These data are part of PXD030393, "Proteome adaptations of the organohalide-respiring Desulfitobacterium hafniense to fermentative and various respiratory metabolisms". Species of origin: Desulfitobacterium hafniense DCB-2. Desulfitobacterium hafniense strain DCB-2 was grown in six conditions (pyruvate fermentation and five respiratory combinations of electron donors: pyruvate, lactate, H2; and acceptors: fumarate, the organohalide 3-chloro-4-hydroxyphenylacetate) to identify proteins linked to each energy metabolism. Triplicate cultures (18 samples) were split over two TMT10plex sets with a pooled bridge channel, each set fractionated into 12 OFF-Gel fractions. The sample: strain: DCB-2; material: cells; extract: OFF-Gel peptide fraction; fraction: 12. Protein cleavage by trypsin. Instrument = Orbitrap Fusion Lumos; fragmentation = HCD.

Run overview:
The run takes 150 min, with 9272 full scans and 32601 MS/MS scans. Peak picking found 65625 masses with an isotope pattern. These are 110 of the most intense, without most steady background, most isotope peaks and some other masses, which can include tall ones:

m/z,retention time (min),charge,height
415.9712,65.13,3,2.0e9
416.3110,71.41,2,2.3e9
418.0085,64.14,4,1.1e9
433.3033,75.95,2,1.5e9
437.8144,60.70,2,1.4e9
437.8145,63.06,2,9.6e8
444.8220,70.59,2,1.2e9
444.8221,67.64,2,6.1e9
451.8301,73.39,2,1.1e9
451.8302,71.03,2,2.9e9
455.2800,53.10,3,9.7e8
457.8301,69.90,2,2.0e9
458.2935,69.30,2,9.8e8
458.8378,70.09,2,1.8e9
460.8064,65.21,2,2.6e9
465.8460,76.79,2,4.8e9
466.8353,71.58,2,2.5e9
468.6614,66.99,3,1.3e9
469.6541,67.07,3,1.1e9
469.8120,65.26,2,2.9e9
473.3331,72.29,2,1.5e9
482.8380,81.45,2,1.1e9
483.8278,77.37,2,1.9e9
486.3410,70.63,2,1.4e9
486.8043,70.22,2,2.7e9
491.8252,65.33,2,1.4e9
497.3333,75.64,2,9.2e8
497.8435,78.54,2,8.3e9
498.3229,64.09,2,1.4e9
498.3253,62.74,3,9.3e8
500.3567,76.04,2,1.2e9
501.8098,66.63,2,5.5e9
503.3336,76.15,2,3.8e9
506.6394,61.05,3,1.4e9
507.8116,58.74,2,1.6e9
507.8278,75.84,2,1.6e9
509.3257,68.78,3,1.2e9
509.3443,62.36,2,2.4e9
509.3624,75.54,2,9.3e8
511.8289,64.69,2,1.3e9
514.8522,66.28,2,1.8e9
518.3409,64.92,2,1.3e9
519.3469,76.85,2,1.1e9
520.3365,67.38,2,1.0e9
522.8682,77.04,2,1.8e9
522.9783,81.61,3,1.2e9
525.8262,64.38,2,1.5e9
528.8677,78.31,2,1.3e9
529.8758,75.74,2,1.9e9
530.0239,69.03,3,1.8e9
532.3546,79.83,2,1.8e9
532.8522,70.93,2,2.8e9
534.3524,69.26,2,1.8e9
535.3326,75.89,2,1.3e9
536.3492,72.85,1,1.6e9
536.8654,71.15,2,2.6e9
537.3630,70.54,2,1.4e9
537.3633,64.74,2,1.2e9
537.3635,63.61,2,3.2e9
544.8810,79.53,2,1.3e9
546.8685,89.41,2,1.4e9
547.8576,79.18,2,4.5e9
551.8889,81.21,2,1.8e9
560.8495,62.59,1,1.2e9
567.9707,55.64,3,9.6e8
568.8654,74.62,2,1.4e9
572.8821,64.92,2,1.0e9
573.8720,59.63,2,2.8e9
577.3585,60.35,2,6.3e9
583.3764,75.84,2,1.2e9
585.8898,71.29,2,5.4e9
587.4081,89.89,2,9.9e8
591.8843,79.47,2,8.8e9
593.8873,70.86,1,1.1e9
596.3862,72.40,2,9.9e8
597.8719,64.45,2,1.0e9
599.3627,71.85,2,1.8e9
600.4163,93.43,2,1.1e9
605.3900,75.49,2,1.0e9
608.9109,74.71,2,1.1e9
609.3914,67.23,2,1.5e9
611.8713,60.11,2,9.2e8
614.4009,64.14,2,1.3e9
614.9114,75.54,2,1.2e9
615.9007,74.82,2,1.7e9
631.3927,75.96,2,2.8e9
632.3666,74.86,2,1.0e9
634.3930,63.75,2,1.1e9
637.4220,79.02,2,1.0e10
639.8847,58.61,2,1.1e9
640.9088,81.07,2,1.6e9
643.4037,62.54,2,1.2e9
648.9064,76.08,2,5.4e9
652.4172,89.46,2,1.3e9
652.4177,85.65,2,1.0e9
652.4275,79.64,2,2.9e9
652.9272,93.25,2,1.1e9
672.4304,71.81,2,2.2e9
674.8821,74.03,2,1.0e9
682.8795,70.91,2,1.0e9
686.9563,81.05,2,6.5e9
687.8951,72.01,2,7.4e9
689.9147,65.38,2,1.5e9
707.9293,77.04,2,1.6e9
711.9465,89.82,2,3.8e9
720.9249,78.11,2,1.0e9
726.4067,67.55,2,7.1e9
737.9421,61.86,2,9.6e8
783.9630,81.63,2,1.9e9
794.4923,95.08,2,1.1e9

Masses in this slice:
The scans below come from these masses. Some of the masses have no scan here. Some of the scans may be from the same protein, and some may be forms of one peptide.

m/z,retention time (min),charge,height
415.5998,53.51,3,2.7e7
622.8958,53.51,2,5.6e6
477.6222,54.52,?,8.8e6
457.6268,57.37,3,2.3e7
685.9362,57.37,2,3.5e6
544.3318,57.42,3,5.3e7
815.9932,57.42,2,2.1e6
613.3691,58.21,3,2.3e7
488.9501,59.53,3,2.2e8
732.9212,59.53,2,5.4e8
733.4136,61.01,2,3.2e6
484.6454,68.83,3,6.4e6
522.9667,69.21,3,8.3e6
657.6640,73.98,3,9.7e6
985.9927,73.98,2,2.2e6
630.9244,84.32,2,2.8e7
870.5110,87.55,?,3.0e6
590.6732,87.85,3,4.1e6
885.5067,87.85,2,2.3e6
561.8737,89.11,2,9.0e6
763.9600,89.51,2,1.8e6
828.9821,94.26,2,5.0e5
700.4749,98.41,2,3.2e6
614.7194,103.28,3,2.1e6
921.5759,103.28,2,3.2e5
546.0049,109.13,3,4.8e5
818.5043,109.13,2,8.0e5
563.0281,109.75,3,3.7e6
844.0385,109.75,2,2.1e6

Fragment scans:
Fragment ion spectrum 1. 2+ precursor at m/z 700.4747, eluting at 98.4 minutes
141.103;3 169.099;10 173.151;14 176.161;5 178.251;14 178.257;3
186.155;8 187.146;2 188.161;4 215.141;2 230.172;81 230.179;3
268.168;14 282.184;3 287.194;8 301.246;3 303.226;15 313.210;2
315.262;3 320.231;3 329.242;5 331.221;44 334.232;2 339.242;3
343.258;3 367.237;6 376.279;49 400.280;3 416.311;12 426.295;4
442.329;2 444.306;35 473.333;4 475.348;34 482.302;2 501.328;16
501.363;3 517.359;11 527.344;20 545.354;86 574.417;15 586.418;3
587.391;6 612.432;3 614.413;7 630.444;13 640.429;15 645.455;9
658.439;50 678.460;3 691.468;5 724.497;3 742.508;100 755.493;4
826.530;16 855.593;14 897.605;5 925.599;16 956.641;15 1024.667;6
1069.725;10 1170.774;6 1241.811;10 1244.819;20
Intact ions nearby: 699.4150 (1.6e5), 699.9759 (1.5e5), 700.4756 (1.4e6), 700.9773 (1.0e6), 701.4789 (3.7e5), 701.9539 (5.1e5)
Ion assignments: y1 +K(+229.16) (376.279), y2 +V (475.348), y3 +V (574.417), y4 +A (645.455), y5 +P (742.508), y6 +L (855.593), y7 +T (956.641), y8 +L (1069.725), b1 +(+229.16)-T (331.221), b2 +L (444.306), b3 +T (545.354), b4 +L (658.439), b5 +P (755.493), b6 +A (826.530), b7 +V (925.599), b8 +V (1024.667), b2-H2O (426.295), b3-H2O (527.344), b4-H2O (640.429), a1 (303.226), a2 (416.311), a3 (517.359), a4 (630.444), a7 (897.605), parent-H2O++ (691.468), int. PA-CO (141.103), int. PA (169.099), int. LT-CO (187.146), int. LT (215.141), int. PAV (268.168), int. LPA (282.184), int. PAVV (367.237), intact tag (230.172)
Call: (+229.16)-TLTLPAVVK(+229.16)
Est. probability: 99%
Close rivals: none in contention
Source protein: Heat shock protein Hsp20 (Dhaf_3725, B8FRI1)

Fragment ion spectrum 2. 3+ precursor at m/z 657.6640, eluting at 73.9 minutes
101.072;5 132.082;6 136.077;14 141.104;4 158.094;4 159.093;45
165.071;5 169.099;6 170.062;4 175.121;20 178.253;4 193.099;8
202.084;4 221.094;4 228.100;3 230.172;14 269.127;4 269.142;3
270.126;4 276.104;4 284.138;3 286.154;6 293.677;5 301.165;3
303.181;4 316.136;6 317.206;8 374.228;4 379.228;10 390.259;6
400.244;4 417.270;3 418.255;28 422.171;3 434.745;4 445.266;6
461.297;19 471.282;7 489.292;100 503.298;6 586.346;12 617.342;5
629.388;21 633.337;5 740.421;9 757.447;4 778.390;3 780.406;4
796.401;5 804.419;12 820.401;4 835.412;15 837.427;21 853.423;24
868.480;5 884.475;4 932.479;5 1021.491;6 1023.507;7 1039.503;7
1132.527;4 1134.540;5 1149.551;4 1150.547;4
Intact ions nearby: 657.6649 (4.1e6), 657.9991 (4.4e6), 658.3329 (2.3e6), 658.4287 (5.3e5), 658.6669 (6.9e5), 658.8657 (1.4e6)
Ion assignments: y1 +R (175.121), y2 +Q (303.181), y4 +SL (503.298), y5 +N (617.342), y6 +Y (780.406), y7 +G (837.427), y8 +W (1023.507), b1 +(+229.16)-S (317.206), b2 +T (418.255), b3 +A (489.292), b4 +P (586.346), y1-NH3 (158.094), y2-NH3 (286.154), b2-H2O (400.244), b3-H2O (471.282), a2 (390.259), a3 (461.297), int. AP-CO (141.104), int. AP (169.099), int. GY-CO (193.099), int. NS (202.084), int. GY (221.094), int. GYNS (422.171), Q immonium (101.072), Y immonium (136.077), W immonium (159.093), intact tag (230.172)
Call: (+229.16)-STAPAM(+31.99)QWGYNSLQR
Est. probability: 85%
Close rivals: none in contention
Source protein: Small ribosomal subunit protein uS12 (rpsL, B8G1W1)

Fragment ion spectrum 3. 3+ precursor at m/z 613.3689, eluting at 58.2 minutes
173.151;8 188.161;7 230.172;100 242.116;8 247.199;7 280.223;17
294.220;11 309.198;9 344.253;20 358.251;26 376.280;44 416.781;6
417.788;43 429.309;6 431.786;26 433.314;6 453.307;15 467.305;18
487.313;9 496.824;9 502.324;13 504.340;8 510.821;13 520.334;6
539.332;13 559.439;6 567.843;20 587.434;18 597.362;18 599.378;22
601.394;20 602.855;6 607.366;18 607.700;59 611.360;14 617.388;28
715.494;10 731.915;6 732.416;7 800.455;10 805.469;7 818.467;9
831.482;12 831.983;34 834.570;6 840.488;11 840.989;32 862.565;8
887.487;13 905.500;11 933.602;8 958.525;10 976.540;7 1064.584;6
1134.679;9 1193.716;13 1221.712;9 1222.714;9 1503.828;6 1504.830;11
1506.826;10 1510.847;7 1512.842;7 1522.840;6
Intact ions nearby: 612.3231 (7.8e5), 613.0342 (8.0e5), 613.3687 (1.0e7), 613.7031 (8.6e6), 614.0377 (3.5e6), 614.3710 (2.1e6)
Ion assignments: y1 +K(+229.16) (376.280), y2 +Q (504.340), y3 +P(+15.99) (617.388), y3++ (309.198), y6 +GGS (818.467), y7 +S (905.500), y8 +A (976.540), b1 +(+229.16)-K(+229.16) (587.434), b1++ (294.220), b2 +Q (715.494), b2++ (358.251), b3 +F (862.565), b3++ (431.786), b4 +A (933.602), b4++ (467.305), b5++ +S (510.821), b6++ +G (539.332), b7 +G (1134.679), b7++ (567.843), b8 +S (1221.712), b8++ (611.360), b10++ +P(+15.99)Q (731.915), y2-NH3 (487.313), y3-H2O (599.378), y6-H2O (800.455), y7-H2O (887.487), y8-H2O (958.525), a1 (559.439), a3 (834.570), a8 (1193.716), parent-H2O+++ (607.366), parent-NH3+++ (607.700), int. P(+15.99)Q (242.116), intact tag (230.172), b10++ M+1 (732.416), b8 M+1 (1222.714)
Call: (+229.16)-K(+229.16)QFASGGSP(+15.99)QK(+229.16)
Est. probability: 75%
Close rivals: none in contention
Source protein: Small ribosomal subunit protein uS12 (rpsL, B8G1W1), if the peptide is right

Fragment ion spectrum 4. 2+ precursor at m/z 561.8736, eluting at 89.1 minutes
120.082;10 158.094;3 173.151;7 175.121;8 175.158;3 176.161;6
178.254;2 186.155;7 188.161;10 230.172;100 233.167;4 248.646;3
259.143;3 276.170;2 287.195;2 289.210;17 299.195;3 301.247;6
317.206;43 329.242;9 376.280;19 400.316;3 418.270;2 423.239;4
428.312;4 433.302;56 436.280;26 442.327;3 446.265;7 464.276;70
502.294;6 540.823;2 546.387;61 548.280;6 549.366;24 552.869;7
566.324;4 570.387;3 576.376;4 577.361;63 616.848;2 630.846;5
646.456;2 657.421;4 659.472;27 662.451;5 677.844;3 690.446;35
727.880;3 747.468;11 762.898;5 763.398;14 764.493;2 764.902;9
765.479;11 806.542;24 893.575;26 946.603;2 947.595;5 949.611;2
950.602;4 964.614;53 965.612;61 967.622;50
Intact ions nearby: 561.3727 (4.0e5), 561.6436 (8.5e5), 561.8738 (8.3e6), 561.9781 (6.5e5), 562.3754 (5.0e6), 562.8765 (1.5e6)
Ion assignments: nothing assigned
Call: unidentified

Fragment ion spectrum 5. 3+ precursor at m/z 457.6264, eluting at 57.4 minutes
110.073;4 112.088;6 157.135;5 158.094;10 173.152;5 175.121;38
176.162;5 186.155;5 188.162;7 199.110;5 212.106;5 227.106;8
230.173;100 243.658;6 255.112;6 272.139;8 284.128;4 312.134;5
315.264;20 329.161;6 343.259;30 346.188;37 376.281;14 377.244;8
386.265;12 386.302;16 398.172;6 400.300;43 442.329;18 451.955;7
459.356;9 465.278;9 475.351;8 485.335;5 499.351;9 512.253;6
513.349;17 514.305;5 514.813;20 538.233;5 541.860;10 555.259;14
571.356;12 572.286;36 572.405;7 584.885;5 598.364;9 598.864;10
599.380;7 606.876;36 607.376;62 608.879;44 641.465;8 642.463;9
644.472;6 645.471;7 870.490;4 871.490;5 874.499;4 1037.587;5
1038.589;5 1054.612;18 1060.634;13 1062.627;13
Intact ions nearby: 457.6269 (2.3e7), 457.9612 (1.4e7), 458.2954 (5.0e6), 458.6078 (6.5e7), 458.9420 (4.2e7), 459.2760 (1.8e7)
Ion assignments: y1 +R (175.121), y3 +GN (346.188), y5 +PE (572.286), y6++ +K(+229.16) (465.278), y7++ +V (514.813), b1 +(+229.16)-I (343.259), b2 +V (442.329), b3++ +K(+229.16) (400.300), b5++ +PE (513.349), b6++ +G (541.860), y1-NH3 (158.094), y2-NH3 (272.139), y3-NH3 (329.161), y5-NH3 (555.259), a1 (315.264), parent-NH3+++ (451.955), int. PEG (284.128), int. PEGN (398.172), R-NH3 immonium (112.088), intact tag (230.173)
Call: (+229.16)-IVK(+229.16)PEGNR
Est. probability: 99%
Close rivals: none in contention
Source protein: Hydrogenase expression/formation protein HypD (Dhaf_3634, B8FQW4)

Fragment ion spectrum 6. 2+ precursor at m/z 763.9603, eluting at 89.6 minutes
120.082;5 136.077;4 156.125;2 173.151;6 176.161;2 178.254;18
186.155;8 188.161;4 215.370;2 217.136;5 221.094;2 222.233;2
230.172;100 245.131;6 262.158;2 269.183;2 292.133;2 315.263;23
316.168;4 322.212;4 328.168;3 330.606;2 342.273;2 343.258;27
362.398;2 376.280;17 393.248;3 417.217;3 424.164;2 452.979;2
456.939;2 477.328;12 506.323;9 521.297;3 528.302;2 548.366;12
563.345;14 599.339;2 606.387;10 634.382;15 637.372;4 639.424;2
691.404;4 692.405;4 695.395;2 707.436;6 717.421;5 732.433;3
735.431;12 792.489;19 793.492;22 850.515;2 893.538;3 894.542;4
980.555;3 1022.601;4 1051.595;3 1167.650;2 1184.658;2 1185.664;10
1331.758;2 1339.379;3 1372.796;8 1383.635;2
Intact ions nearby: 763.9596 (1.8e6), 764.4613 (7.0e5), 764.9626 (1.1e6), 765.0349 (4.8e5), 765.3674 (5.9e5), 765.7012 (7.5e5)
Ion assignments: y1 +K(+229.16) (376.280), y2 +T (477.328), y3 +A (548.366), y5 +PF (792.489), y6 +T (893.538), y9 +YGA (1184.658), b1 +(+229.16)-I (343.258), b2 +Y (506.323), b3 +G (563.345), b4 +A (634.382), b5 +T (735.431), b5-H2O (717.421), a1 (315.263), a4 (606.387), a5 (707.436), int. YGA (292.133), int. PFA (316.168), int. ATPF (417.217), F immonium (120.082), Y immonium (136.077), intact tag (230.172), y6 M+1 (894.542)
Call: (+229.16)-IYGATPFATK(+229.16)
Est. probability: 99%
Close rivals: none in contention
Source protein: Uncharacterized protein (Dhaf_4512, B8FWL5)

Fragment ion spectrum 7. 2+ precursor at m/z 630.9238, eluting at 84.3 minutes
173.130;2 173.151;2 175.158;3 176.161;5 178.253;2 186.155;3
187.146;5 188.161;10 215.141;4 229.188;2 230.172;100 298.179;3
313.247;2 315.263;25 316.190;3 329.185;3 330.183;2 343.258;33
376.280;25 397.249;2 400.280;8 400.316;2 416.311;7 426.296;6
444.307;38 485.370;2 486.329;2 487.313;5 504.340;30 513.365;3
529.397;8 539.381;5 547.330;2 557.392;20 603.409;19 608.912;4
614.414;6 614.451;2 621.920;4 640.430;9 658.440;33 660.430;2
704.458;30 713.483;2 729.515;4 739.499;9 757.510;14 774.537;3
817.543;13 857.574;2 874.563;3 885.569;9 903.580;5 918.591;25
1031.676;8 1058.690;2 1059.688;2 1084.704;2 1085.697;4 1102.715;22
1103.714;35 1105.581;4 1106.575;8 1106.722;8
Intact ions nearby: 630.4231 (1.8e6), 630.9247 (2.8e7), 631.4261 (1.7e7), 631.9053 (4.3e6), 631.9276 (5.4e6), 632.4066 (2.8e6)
Ion assignments: y1 +K(+229.16) (376.280), y2 +Q (504.340), y3 +V (603.409), y4 +T (704.458), y5 +I (817.543), y6 +T (918.591), b1 +(+229.16)-L (343.258), b2 +T (444.307), b3 +I (557.392), b4 +T (658.440), b5 +V (757.510), b6 +Q (885.569), y2-H2O (486.329), y2-NH3 (487.313), b2-H2O (426.296), b3-H2O (539.381), b4-H2O (640.430), b5-H2O (739.499), a1 (315.263), a2 (416.311), a3 (529.397), a5 (729.515), a6 (857.574), parent-H2O++ (621.920), int. TI-CO (187.146), int. TI (215.141), int. TIT-H2O (298.179), int. TIT (316.190), int. TVQ (329.185), intact tag (230.172)
Call: (+229.16)-LTITVQK(+229.16)
Est. probability: 99%
Close rivals: none in contention
Source protein: Heat shock protein Hsp20 (Dhaf_1695, B8FPS7)

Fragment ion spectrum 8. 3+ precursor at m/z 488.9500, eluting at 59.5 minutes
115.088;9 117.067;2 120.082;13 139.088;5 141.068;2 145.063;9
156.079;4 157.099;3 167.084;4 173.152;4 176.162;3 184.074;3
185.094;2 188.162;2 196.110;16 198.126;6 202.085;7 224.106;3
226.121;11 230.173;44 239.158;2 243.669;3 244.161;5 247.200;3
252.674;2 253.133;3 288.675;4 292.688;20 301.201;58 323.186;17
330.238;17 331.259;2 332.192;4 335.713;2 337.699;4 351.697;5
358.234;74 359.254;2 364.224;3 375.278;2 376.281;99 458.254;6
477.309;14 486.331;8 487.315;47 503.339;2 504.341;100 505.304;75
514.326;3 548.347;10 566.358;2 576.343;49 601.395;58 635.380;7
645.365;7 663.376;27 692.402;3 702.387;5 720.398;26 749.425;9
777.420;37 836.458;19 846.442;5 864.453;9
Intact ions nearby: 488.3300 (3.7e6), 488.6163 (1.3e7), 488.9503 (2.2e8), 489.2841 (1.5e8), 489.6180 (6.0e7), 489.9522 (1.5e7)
Ion assignments: y1 +K(+229.16) (376.281), y2 +Q (504.341), y2++ (252.674), y3 +P (601.395), y3++ (301.201), b1 +(+229.16)-Q (358.234), b2 +F (505.304), b3 +A (576.343), b4 +S (663.376), b5 +G (720.398), b6 +G (777.420), b7 +S (864.453), y1-NH3 (359.254), y2-H2O (486.331), y2-NH3 (487.315), y2-NH3++ (244.161), y3-NH3++ (292.688), y4-H2O++ (335.713), y5-H2O++ (364.224), b4-H2O (645.365), b5-H2O (702.387), b7-H2O (846.442), a1 (330.238), a2 (477.309), a3 (548.347), a4 (635.380), a5 (692.402), a6 (749.425), a7 (836.458), int. SG-CO (117.067), int. SG (145.063), int. SP-CO (157.099), int. SP-H2O (167.084), int. SGG-H2O (184.074), int. SP (185.094), int. PQ-CO (198.126), int. SGG (202.085), int. PQ (226.121), F immonium (120.082), intact tag (230.173)
Call: (+229.16)-QFASGGSPQK(+229.16)
Est. probability: 99%
Close rivals: none in contention
Source protein: Small ribosomal subunit protein uS12 (rpsL, B8G1W1)

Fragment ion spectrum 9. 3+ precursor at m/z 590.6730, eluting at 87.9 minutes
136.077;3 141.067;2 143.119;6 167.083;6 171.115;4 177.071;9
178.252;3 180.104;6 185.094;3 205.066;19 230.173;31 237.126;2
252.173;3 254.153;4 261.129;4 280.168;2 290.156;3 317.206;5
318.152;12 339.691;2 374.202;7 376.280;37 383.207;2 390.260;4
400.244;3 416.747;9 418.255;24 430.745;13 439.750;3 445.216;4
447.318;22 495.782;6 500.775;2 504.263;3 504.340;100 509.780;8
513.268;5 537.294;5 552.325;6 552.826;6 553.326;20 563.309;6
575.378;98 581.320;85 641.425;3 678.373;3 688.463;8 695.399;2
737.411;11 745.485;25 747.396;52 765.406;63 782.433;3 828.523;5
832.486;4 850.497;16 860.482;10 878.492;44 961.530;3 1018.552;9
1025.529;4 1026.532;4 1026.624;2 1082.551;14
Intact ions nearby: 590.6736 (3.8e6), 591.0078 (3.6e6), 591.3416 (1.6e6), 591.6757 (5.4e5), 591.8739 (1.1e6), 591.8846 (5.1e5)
Ion assignments: y1 +K(+229.16) (376.280), y2 +A (447.318), y3 +G (504.340), y4 +A (575.378), y5 +L (688.463), y6 +G (745.485), b1 +(+229.16)-S (317.206), b2 +T (418.255), b3 +Y (581.320), b4 +P (678.373), b5 +S (765.406), b6 +L (878.492), b7 +M(+15.99) (1025.529), b8 +G (1082.551), y7-CH4SO (828.523), b2-H2O (400.244), b3-H2O (563.309), b5-H2O (747.396), b6-H2O (860.482), b7-CH4SO (961.530), b8-CH4SO (1018.552), a2 (390.260), a3 (553.326), a5 (737.411), a6 (850.497), int. GL-CO (143.119), int. PS-H2O (167.083), int. GL (171.115), int. M(+15.99)G-CO (177.071), int. PS (185.094), int. M(+15.99)G (205.066), int. LM(+15.99) (261.129), int. LM(+15.99)G (318.152), int. PSLM(+15.99) (445.216), Y immonium (136.077), intact tag (230.173), b7 M+1 (1026.532)
Call: (+229.16)-STYPSLM(+15.99)GLAGAK(+229.16)
Est. probability: 99%
Close rivals: none in contention
Source protein: Farnesyl diphosphate synthase (Dhaf_3491, B8FQ48)

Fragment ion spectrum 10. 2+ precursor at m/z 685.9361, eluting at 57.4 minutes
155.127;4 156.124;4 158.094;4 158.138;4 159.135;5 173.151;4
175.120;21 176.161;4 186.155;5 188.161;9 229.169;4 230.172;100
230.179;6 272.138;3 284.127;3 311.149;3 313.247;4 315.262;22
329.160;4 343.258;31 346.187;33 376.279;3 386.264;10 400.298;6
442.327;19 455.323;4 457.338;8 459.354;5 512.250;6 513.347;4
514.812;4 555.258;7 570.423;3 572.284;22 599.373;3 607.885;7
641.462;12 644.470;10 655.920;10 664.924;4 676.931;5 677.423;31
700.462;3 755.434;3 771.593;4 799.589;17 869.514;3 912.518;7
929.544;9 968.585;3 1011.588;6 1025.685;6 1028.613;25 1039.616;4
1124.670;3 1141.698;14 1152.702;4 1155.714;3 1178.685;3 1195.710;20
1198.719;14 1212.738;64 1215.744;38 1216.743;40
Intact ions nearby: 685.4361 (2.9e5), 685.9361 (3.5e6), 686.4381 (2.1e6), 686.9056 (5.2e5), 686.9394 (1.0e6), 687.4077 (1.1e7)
Same neutral mass as scan 5, in a different charge state and at about the same time. The peaks in common include scan 5's b1, b2, b5++, y1, y3, y5 and y7++.
Ion assignments: y1 +R (175.120), y3 +GN (346.187), y5 +PE (572.284), y6 +K(+229.16) (929.544), y7 +V (1028.613), y7++ (514.812), b1 +(+229.16)-I (343.258), b2 +V (442.327), b3 +K(+229.16) (799.589), b5 +PE (1025.685), b5++ (513.347), y1-NH3 (158.094), y2-NH3 (272.138), y3-NH3 (329.160), y5-NH3 (555.258), y6-NH3 (912.518), y7-NH3 (1011.588), a1 (315.262), a3 (771.593), parent-H2O++ (676.931), parent-NH3++ (677.423), int. PEG (284.127), intact tag (230.172)
Call: (+229.16)-IVK(+229.16)PEGNR
Est. probability: 98%
Close rivals: none in contention
Source protein: Hydrogenase expression/formation protein HypD (Dhaf_3634, B8FQW4)

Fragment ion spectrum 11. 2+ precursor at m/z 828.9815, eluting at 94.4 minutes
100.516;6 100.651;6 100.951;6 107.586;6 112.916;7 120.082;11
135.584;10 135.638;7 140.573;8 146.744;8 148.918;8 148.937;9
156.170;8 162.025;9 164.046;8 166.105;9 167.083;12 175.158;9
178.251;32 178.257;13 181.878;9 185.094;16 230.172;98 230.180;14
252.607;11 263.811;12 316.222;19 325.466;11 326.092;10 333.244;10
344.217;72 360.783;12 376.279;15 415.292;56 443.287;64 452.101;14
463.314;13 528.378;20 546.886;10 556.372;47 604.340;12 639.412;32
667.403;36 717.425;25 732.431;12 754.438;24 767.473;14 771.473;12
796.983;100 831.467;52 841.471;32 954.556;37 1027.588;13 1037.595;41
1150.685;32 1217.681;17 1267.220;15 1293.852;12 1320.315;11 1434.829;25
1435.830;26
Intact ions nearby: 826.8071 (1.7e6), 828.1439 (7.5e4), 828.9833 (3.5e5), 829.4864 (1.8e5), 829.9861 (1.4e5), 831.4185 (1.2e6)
Ion assignments: y1 +K(+229.16) (376.279), y2 +S (463.314), y4 +GF (667.403), y5 +S (754.438), y6 +S (841.471), y7 +L (954.556), b1 +(+229.16)-N (344.217), b2 +V (443.287), b3 +L (556.372), y8-CH4SO (1037.595), y9-CH4SO (1150.685), b4-CH4SO (639.412), b10-CH4SO (1217.681), a1 (316.222), a2 (415.292), a3 (528.378), parent-CH4SO++ (796.983), F immonium (120.082), intact tag (230.172)
Call: (+229.16)-NVLM(+15.99)LSSGFSK(+229.16)
Est. probability: 99%
Close rivals: none in contention
Source protein: Permease (Dhaf_0047, B8FY11)

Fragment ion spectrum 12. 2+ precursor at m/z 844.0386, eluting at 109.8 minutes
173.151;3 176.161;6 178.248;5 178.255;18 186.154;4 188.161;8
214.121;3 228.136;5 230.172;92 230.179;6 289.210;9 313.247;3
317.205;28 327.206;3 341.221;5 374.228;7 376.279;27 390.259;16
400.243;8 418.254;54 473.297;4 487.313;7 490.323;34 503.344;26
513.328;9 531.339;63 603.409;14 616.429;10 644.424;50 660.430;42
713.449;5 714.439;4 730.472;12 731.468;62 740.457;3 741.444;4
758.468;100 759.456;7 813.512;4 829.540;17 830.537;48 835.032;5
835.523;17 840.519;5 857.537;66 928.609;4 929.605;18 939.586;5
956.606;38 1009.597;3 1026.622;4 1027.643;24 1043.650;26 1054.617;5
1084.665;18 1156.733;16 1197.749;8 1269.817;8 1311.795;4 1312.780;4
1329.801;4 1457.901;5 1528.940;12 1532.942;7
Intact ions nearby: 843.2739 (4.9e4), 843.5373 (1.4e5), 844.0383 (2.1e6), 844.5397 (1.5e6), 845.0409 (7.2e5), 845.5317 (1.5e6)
Ion assignments: y1 +K(+229.16) (376.279), y2 +N (490.323), y3 +L (603.409), y4 +G (660.430), y5 +A (731.468), y6 +V (830.537), y7 +V (929.605), y8 +N (1043.650), y9 +L (1156.733), y10 +L (1269.817), b1 +(+229.16)-S (317.205), b2 +T (418.254), b3 +L (531.339), b4 +L (644.424), b5 +N (758.468), b6 +V (857.537), b7 +V (956.606), b8 +A (1027.643), b9 +G (1084.665), b10 +L (1197.749), b11 +N (1311.795), y2-NH3 (473.297), y5-NH3 (714.439), y6-NH3 (813.512), y8-NH3 (1026.622), b2-H2O (400.243), b3-H2O (513.328), b5-H2O (740.457), b5-NH3 (741.444), b7-NH3 (939.586), a1 (289.210), a2 (390.259), a3 (503.344), a4 (616.429), a5 (730.472), a6 (829.540), a7 (928.609), parent-H2O++ (835.032), parent-NH3++ (835.523), int. NV (214.121), int. LN (228.136), int. LNV (327.206), int. LLN (341.221), intact tag (230.172)
Call: (+229.16)-STLLNVVAGLNK(+229.16)
Est. probability: 99%
Close rivals: none in contention
Source protein: ABC transporter related (Dhaf_2657, B8FW71)

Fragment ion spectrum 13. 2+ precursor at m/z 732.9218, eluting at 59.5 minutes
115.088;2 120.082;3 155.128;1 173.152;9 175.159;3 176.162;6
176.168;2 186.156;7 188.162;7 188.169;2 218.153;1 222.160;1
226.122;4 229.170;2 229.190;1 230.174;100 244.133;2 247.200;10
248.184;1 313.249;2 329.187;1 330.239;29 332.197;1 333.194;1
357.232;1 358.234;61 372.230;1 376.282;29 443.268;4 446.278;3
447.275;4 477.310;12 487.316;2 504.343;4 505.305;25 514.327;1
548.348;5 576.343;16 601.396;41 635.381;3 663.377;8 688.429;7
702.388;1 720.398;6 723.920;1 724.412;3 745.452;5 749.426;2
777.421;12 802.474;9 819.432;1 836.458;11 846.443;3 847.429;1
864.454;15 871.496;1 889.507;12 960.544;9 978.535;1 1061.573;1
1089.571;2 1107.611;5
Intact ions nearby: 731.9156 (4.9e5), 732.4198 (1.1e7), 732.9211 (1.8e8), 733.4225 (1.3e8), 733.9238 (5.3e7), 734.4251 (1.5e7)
The same neutral mass as scan 8, in a different charge state and at about the same time. Shared peaks include scan 8's b3, b4, b5, b6, b7, y1, y2 and y3.
Ion assignments: y1 +K(+229.16) (376.282), y2 +Q (504.343), y3 +P (601.396), y4 +S (688.429), y5 +G (745.452), y6 +G (802.474), y7 +S (889.507), y8 +A (960.544), y9 +F (1107.611), b1 +(+229.16)-Q (358.234), b2 +F (505.305), b3 +A (576.343), b4 +S (663.377), b5 +G (720.398), b6 +G (777.421), b7 +S (864.454), b9 +PQ (1089.571), y2-NH3 (487.316), y7-H2O (871.496), b5-H2O (702.388), b7-H2O (846.443), b7-NH3 (847.429), a1 (330.239), a2 (477.310), a3 (548.348), a4 (635.381), a6 (749.426), a7 (836.458), a9 (1061.573), parent-H2O++ (723.920), parent-NH3++ (724.412), int. PQ (226.122), F immonium (120.082), intact tag (230.174)
Call: (+229.16)-QFASGGSPQK(+229.16)
Est. probability: 99%
Close rivals: none in contention
Source protein: Small ribosomal subunit protein uS12 (rpsL, B8G1W1)

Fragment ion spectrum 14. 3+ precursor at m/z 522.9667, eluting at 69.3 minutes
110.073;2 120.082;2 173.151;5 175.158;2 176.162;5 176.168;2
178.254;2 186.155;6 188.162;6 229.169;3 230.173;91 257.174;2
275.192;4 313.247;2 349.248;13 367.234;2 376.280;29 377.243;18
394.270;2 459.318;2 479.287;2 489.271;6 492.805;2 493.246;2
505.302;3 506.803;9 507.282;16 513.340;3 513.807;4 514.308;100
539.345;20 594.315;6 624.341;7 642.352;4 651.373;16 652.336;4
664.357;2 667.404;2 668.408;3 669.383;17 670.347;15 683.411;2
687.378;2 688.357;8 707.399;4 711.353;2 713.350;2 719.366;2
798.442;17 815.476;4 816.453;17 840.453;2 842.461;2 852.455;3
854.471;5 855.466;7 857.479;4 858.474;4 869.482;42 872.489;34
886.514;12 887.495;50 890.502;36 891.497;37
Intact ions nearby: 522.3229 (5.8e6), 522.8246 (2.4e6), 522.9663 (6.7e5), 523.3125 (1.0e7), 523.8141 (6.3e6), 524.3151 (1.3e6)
Ion assignments: y1 +K(+229.16) (376.280), y2 +H (513.340), y2++ (257.174), b2 +(+229.16)-NY (507.282), b3 +S (594.315), b4 +I (707.399), y4-CH4SO (683.411), b2-H2O (489.271), a2 (479.287), H immonium (110.073), intact tag (230.173)
Call: (+229.16)-NYSILSM(+15.99)HK(+229.16)
Est. probability: 30%
Close rivals: none in contention
Source protein: Hydrogenase expression/formation protein HypD (Dhaf_3634, B8FQW4), if the peptide is right

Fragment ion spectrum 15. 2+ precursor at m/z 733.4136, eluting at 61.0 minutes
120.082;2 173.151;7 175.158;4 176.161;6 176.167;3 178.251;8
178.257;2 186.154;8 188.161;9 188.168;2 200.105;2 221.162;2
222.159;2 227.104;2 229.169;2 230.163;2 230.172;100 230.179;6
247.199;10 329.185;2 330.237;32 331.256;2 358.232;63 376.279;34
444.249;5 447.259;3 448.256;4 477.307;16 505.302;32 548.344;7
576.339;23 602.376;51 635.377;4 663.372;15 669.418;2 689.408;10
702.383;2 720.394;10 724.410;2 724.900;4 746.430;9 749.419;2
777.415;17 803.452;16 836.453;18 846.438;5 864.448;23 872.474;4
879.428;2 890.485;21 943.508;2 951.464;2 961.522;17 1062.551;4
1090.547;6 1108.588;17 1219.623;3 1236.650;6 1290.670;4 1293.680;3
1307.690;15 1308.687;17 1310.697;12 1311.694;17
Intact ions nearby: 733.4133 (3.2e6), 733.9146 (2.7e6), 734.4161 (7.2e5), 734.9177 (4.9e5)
Compared with scan 13, the neutral mass is about 0.98 Da heavier. Recurring here: that scan's b1, b2, b3, b4, b5, b6, b7 and y1. Shifted by that mass: that scan's b9 to 1090.547, y3 to 602.376, y4 to 689.408, y5 to 746.430, y6 to 803.452.
Ion assignments: y1 +K(+229.16) (376.279), y3 +PQ(+0.98) (602.376), y4 +S (689.408), y5 +G (746.430), y6 +G (803.452), y7 +S (890.485), y8 +A (961.522), y9 +F (1108.588), b1 +(+229.16)-Q (358.232), b2 +F (505.302), b3 +A (576.339), b4 +S (663.372), b5 +G (720.394), b6 +G (777.415), b7 +S (864.448), b9 +PQ(+0.98) (1090.547), y7-H2O (872.474), y8-H2O (943.508), b5-H2O (702.383), b7-H2O (846.438), a1 (330.237), a2 (477.307), a3 (548.344), a4 (635.377), a6 (749.419), a7 (836.453), a9 (1062.551), parent-H2O++ (724.410), parent-NH3++ (724.900), int. PQ(+0.98) (227.104), F immonium (120.082), intact tag (230.172)
Call: (+229.16)-QFASGGSPQ(+0.98)K(+229.16)
Est. probability: 98%
Close rivals: none in contention
Source protein: Small ribosomal subunit protein uS12 (rpsL, B8G1W1)

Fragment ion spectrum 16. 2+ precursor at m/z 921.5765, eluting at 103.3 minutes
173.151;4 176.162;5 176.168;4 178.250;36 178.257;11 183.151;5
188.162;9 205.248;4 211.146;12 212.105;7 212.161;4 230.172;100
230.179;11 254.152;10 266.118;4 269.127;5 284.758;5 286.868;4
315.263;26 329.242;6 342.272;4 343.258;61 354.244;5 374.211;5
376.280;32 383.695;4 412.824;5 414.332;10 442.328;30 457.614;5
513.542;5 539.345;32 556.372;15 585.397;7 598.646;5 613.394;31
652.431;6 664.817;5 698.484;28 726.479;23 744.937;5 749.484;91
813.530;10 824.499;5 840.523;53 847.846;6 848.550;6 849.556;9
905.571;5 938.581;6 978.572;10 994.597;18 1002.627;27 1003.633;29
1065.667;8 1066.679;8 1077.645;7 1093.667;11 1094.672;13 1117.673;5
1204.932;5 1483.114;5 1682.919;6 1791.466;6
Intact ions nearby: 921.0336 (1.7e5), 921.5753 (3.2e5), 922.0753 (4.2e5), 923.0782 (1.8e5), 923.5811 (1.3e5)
Ion assignments: y1 +K(+229.16) (376.280), y2 +Y (539.345), y3 +L (652.431), y4 +P (749.484), y5 +V (848.550), y6 +G (905.571), y7 +P (1002.627), b1 +(+229.16)-L (343.258), b2 +V (442.328), b3 +N (556.372), b4 +G (613.394), b5 +L (726.479), b6 +N (840.523), b8 +PG (994.597), b9 +V (1093.667), a1 (315.263), a2 (414.332), a4 (585.397), a5 (698.484), a9 (1065.667), int. PL-CO (183.151), int. PL (211.146), int. NP (212.105), int. PGV (254.152), int. NPG (269.127), int. PLY (374.211), intact tag (230.172), y7 M+1 (1003.633), a9 M+1 (1066.679), b9 M+1 (1094.672)
Call: (+229.16)-LVNGLNPGVPLYK(+229.16)
Est. probability: 99%
Close rivals: none in contention
Source protein: Permease (Dhaf_0047, B8FY11)

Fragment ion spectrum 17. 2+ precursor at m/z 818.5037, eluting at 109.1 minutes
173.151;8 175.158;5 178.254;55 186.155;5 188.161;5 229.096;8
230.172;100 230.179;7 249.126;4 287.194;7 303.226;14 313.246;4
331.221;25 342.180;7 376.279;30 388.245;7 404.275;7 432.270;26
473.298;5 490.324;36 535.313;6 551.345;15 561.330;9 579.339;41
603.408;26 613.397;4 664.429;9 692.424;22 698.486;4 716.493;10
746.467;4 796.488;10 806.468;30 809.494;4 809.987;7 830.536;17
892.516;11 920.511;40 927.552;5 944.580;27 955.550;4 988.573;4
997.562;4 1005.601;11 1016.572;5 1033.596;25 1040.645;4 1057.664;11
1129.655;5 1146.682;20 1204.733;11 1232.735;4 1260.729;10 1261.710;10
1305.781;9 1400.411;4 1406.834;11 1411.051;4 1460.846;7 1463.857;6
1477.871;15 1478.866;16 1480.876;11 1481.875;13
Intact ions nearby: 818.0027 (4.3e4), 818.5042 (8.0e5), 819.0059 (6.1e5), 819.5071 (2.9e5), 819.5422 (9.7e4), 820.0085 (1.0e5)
Ion assignments: y1 +K(+229.16) (376.279), y2 +N (490.324), y3 +L (603.408), y4 +L (716.493), y5 +N (830.536), y6 +N (944.580), y7 +L (1057.664), y8 +F (1204.733), y9 +T (1305.781), b1 +(+229.16)-T (331.221), b2 +T (432.270), b3 +F (579.339), b4 +L (692.424), b5 +N (806.468), b6 +N (920.511), b7 +L (1033.596), b8 +L (1146.682), b9 +N (1260.729), y2-NH3 (473.298), y4-H2O (698.486), y6-NH3 (927.552), y7-NH3 (1040.645), b3-H2O (561.330), b7-NH3 (1016.572), b8-NH3 (1129.655), a1 (303.226), a2 (404.275), a3 (551.345), a4 (664.429), a6 (892.516), a7 (1005.601), a9 (1232.735), parent-H2O++ (809.494), parent-NH3++ (809.987), int. NN (229.096), int. TF (249.126), int. LNN (342.180), intact tag (230.172)
Call: (+229.16)-TTFLNNLLNK(+229.16)
Est. probability: 99%
Close rivals: none in contention
Source protein: Permease (Dhaf_0047, B8FY11)

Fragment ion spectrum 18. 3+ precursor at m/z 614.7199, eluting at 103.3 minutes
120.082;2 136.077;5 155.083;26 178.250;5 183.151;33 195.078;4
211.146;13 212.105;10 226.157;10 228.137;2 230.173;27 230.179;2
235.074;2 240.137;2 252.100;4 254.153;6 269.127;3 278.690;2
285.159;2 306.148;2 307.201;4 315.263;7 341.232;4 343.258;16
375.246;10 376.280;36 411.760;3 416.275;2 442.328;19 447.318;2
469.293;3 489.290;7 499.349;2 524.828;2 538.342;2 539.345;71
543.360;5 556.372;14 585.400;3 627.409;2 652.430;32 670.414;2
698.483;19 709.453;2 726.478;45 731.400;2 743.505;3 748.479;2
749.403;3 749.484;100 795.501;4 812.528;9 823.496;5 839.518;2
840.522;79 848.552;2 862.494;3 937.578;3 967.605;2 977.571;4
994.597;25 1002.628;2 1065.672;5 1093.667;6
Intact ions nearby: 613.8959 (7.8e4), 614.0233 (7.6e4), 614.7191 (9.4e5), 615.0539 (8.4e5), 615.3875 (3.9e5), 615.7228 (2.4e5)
The same neutral mass as scan 16, at another charge and at about the same time. Recurring here: that scan's b8, b9, y1, y2, y3, y4, y5 and y7.
Ion assignments: y1 +K(+229.16) (376.280), y2 +Y (539.345), y3 +L (652.430), y4 +P (749.484), y4++ (375.246), y5 +V (848.552), y7 +PG (1002.628), b1 +(+229.16)-L (343.258), b2 +V (442.328), b3 +N (556.372), b5 +GL (726.478), b6 +N (840.522), b7 +P (937.578), b8 +G (994.597), b9 +V (1093.667), b5-NH3 (709.453), b6-NH3 (823.496), b8-NH3 (977.571), a1 (315.263), a5 (698.483), a6 (812.528), a9 (1065.672), int. PG (155.083), int. PL-CO (183.151), int. PL (211.146), int. NP (212.105), int. LN (228.137), int. PGV (254.153), int. NPG (269.127), int. NGL (285.159), Y immonium (136.077), intact tag (230.173)
Call: (+229.16)-LVNGLNPGVPLYK(+229.16)
Est. probability: 99%
Close rivals: none in contention
Source protein: Permease (Dhaf_0047, B8FY11)

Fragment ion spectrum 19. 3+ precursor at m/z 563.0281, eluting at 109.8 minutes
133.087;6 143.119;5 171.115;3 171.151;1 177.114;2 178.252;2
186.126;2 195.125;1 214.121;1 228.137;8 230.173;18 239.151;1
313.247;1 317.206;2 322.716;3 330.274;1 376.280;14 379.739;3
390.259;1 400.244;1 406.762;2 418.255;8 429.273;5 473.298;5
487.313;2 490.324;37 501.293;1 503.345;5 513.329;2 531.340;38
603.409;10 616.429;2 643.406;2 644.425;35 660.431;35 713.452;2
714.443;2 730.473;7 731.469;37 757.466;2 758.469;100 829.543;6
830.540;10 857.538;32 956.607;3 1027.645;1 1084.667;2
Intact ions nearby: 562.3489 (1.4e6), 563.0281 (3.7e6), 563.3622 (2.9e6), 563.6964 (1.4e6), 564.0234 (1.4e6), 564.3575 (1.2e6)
Same neutral mass as scan 12, at another charge and at about the same time. Recurring here: scan 12's b8, b9, y1, y2, y3, y4, y5 and y6.
Ion assignments: y1 +K(+229.16) (376.280), y2 +N (490.324), y3 +L (603.409), y4 +G (660.431), y5 +A (731.469), y6 +V (830.540), b1 +(+229.16)-S (317.206), b2 +T (418.255), b3 +L (531.340), b4 +L (644.425), b5 +N (758.469), b6 +V (857.538), b7 +V (956.607), b8 +A (1027.645), b9 +G (1084.667), y2-NH3 (473.298), y4-NH3 (643.406), y5-NH3 (714.443), b2-H2O (400.244), b3-H2O (513.329), a2 (390.259), a3 (503.345), a4 (616.429), a5 (730.473), a6 (829.543), int. VA-CO (143.119), int. VA (171.115), int. NV-CO (186.126), int. NV (214.121), int. LN (228.137), intact tag (230.173)
Call: (+229.16)-STLLNVVAGLNK(+229.16)
Est. probability: 99%
Close rivals: none in contention
Source protein: ABC transporter related (Dhaf_2657, B8FW71)

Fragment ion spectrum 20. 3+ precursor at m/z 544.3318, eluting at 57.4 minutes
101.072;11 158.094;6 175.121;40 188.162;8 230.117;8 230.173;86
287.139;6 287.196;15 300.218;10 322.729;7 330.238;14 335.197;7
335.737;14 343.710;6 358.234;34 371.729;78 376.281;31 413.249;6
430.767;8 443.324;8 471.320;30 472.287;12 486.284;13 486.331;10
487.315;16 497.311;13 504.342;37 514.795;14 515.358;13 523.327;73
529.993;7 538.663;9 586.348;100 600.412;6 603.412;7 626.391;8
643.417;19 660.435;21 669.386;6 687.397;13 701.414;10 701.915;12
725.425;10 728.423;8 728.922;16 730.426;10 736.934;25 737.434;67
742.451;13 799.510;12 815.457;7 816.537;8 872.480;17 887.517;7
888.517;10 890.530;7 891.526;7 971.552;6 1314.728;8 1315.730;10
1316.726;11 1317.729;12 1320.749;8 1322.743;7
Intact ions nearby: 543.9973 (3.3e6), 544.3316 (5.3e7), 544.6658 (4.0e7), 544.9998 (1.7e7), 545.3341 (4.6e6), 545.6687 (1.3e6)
Ion assignments: y1 +R (175.121), y5 (816.537), y7++ +TQ (523.327), b1 +(+229.16)-G (287.196), b2 +A (358.234), b3 +L (471.320), b4 +D (586.348), b5 +T (687.397), b6 +Q (815.457), b7 +G (872.480), b8 +V (971.552), y1-NH3 (158.094), y2-NH3 (515.358), y3-NH3 (643.417), y5-NH3 (799.510), b5-H2O (669.386), a2 (330.238), a3 (443.324), parent-NH3+++ (538.663), int. TQ (230.117), int. TQG (287.139), int. QK(+229.16) (486.331), Q immonium (101.072), intact tag (230.173)
Call: (+229.16)-GALDTQGVQK(+229.16)R
Est. probability: 99%
Close rivals: none in contention
Source protein: Small ribosomal subunit protein uS12 (rpsL, B8G1W1)

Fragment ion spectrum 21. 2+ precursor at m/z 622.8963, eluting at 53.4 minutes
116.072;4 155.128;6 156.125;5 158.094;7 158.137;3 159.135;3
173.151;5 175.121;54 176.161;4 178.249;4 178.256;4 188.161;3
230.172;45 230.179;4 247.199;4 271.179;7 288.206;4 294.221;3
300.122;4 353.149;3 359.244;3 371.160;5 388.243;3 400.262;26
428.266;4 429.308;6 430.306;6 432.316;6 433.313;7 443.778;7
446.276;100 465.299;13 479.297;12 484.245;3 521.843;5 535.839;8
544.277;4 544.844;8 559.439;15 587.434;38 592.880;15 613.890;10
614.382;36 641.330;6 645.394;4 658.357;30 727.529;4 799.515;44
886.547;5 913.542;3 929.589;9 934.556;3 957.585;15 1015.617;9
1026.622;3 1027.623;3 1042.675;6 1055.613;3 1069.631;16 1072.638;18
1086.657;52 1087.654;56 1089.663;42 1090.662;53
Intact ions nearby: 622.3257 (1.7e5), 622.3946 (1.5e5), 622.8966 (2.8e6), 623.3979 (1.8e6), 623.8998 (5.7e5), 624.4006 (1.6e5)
Ion assignments: y1 +R (175.121), y2 +L (288.206), y3 +A (359.244), y4 +S (446.276), y6 +PN(+0.98) (658.357), b1 +(+229.16)-K(+229.16) (587.434), b3 +PN(+0.98) (799.515), b4 +S (886.547), b4++ (443.778), b5 +A (957.585), b5++ (479.297), b6++ +L (535.839), y1-NH3 (158.094), y2-NH3 (271.179), y4-H2O (428.266), y5-NH3 (544.277), y6-NH3 (641.330), a1 (559.439), a5 (929.589), parent-H2O++ (613.890), parent-NH3++ (614.382), int. PN(+0.98)S (300.122), int. PN(+0.98)SA (371.160), int. PN(+0.98)SAL (484.245), intact tag (230.172)
Call: (+229.16)-K(+229.16)PN(+0.98)SALR
Est. probability: 98%
Close rivals: none in contention
Source protein: Small ribosomal subunit protein uS12 (rpsL, B8G1W1)

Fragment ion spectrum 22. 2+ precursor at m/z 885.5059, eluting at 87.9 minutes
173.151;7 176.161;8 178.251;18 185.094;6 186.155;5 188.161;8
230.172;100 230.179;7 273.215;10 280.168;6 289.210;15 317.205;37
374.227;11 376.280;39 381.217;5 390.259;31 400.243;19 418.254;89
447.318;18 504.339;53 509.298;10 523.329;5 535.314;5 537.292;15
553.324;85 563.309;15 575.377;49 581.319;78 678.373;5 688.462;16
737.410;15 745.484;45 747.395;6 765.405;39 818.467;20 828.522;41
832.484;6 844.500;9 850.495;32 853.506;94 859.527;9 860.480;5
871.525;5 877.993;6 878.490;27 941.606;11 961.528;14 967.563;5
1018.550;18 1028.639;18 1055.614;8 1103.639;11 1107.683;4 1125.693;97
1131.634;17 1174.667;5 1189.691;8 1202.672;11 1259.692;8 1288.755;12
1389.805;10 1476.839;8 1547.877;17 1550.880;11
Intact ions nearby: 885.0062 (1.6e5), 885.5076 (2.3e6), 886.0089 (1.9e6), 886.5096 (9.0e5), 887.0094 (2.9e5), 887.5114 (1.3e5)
Same neutral mass as scan 9, in a different charge state and at about the same time. The peaks in common include scan 9's b5, b6, y1, y2, y3, y4, y5 and y6.
Ion assignments: y1 +K(+229.16) (376.280), y2 +A (447.318), y3 +G (504.339), y4 +A (575.377), y5 +L (688.462), y6 +G (745.484), y10 (1189.691), b1 +(+229.16)-S (317.205), b2 +T (418.254), b3 +Y (581.319), b4 +P (678.373), b5 +S (765.405), b6 +L (878.490), y7-CH4SO (828.522), y8-CH4SO (941.606), y9-CH4SO (1028.639), y10-CH4SO (1125.693), y11-CH4SO (1288.755), y12-CH4SO (1389.805), b2-H2O (400.243), b3-H2O (563.309), b5-H2O (747.395), b6-H2O (860.480), b7-CH4SO (961.528), b8-CH4SO (1018.550), b9-CH4SO (1131.634), b10-CH4SO (1202.672), b11-CH4SO (1259.692), a1 (289.210), a2 (390.259), a3 (553.324), a5 (737.410), a6 (850.495), parent-CH4SO++ (853.506), int. PS (185.094), intact tag (230.172)
Call: (+229.16)-STYPSLM(+15.99)GLAGAK(+229.16)
Est. probability: 99%
Close rivals: none in contention
Source protein: Farnesyl diphosphate synthase (Dhaf_3491, B8FQ48)

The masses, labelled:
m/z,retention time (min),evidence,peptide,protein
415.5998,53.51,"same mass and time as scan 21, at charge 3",(+229.16)-K(+229.16)PN(+0.98)SALR,rpsL
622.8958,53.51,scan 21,(+229.16)-K(+229.16)PN(+0.98)SALR,rpsL
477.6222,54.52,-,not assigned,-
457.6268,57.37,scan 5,(+229.16)-IVK(+229.16)PEGNR,Hydrogenase expression/formation protein HypD (B8FQW4)
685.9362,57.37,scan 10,(+229.16)-IVK(+229.16)PEGNR,Hydrogenase expression/formation protein HypD (B8FQW4)
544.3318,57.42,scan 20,(+229.16)-GALDTQGVQK(+229.16)R,rpsL
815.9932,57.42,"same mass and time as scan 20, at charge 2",(+229.16)-GALDTQGVQK(+229.16)R,rpsL
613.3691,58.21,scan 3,(+229.16)-K(+229.16)QFASGGSP(+15.99)QK(+229.16) (uncertain),"rpsL, if the peptide is right"
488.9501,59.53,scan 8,(+229.16)-QFASGGSPQK(+229.16),rpsL
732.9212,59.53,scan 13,(+229.16)-QFASGGSPQK(+229.16),rpsL
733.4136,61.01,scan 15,(+229.16)-QFASGGSPQ(+0.98)K(+229.16),rpsL
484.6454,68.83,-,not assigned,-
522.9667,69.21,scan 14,(+229.16)-NYSILSM(+15.99)HK(+229.16) (only a guess),"Hydrogenase expression/formation protein HypD (B8FQW4), if the peptide is right"
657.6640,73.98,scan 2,(+229.16)-STAPAM(+31.99)QWGYNSLQR,rpsL
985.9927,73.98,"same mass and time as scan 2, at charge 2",(+229.16)-STAPAM(+31.99)QWGYNSLQR,rpsL
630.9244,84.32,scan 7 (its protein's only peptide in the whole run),(+229.16)-LTITVQK(+229.16),Heat shock protein Hsp20 (B8FPS7) (rests on one peptide)
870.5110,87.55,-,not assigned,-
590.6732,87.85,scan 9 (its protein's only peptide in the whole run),(+229.16)-STYPSLM(+15.99)GLAGAK(+229.16),Farnesyl diphosphate synthase (B8FQ48) (rests on one peptide)
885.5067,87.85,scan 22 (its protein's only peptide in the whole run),(+229.16)-STYPSLM(+15.99)GLAGAK(+229.16),Farnesyl diphosphate synthase (B8FQ48) (rests on one peptide)
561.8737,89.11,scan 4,not assigned,-
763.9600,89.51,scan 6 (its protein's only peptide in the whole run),(+229.16)-IYGATPFATK(+229.16),Uncharacterized protein (B8FWL5) (rests on one peptide)
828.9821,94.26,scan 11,(+229.16)-NVLM(+15.99)LSSGFSK(+229.16),Permease (B8FY11)
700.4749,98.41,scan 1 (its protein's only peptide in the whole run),(+229.16)-TLTLPAVVK(+229.16),Heat shock protein Hsp20 (B8FRI1) (rests on one peptide)
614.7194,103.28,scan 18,(+229.16)-LVNGLNPGVPLYK(+229.16),Permease (B8FY11)
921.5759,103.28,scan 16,(+229.16)-LVNGLNPGVPLYK(+229.16),Permease (B8FY11)
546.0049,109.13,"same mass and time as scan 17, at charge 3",(+229.16)-TTFLNNLLNK(+229.16),Permease (B8FY11)
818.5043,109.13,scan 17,(+229.16)-TTFLNNLLNK(+229.16),Permease (B8FY11)
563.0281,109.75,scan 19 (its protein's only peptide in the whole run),(+229.16)-STLLNVVAGLNK(+229.16),ABC transporter related (B8FW71) (rests on one peptide)
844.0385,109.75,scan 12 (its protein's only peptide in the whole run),(+229.16)-STLLNVVAGLNK(+229.16),ABC transporter related (B8FW71) (rests on one peptide)

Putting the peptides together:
- Scans 2, 8, 13, 15, 20 and 21: 4 peptides of Small ribosomal subunit protein uS12 (rpsL, B8G1W1). These scans cover residues 19-33, 35-44, 58-64 and 114-124 of its 140 residues. Scan 3 may belong here too.
- Scans 11, 16, 17 and 18: 3 peptides of Permease (Dhaf_0047, B8FY11). These scans cover residues 17-26, 164-176 and 487-497 of its 524 residues.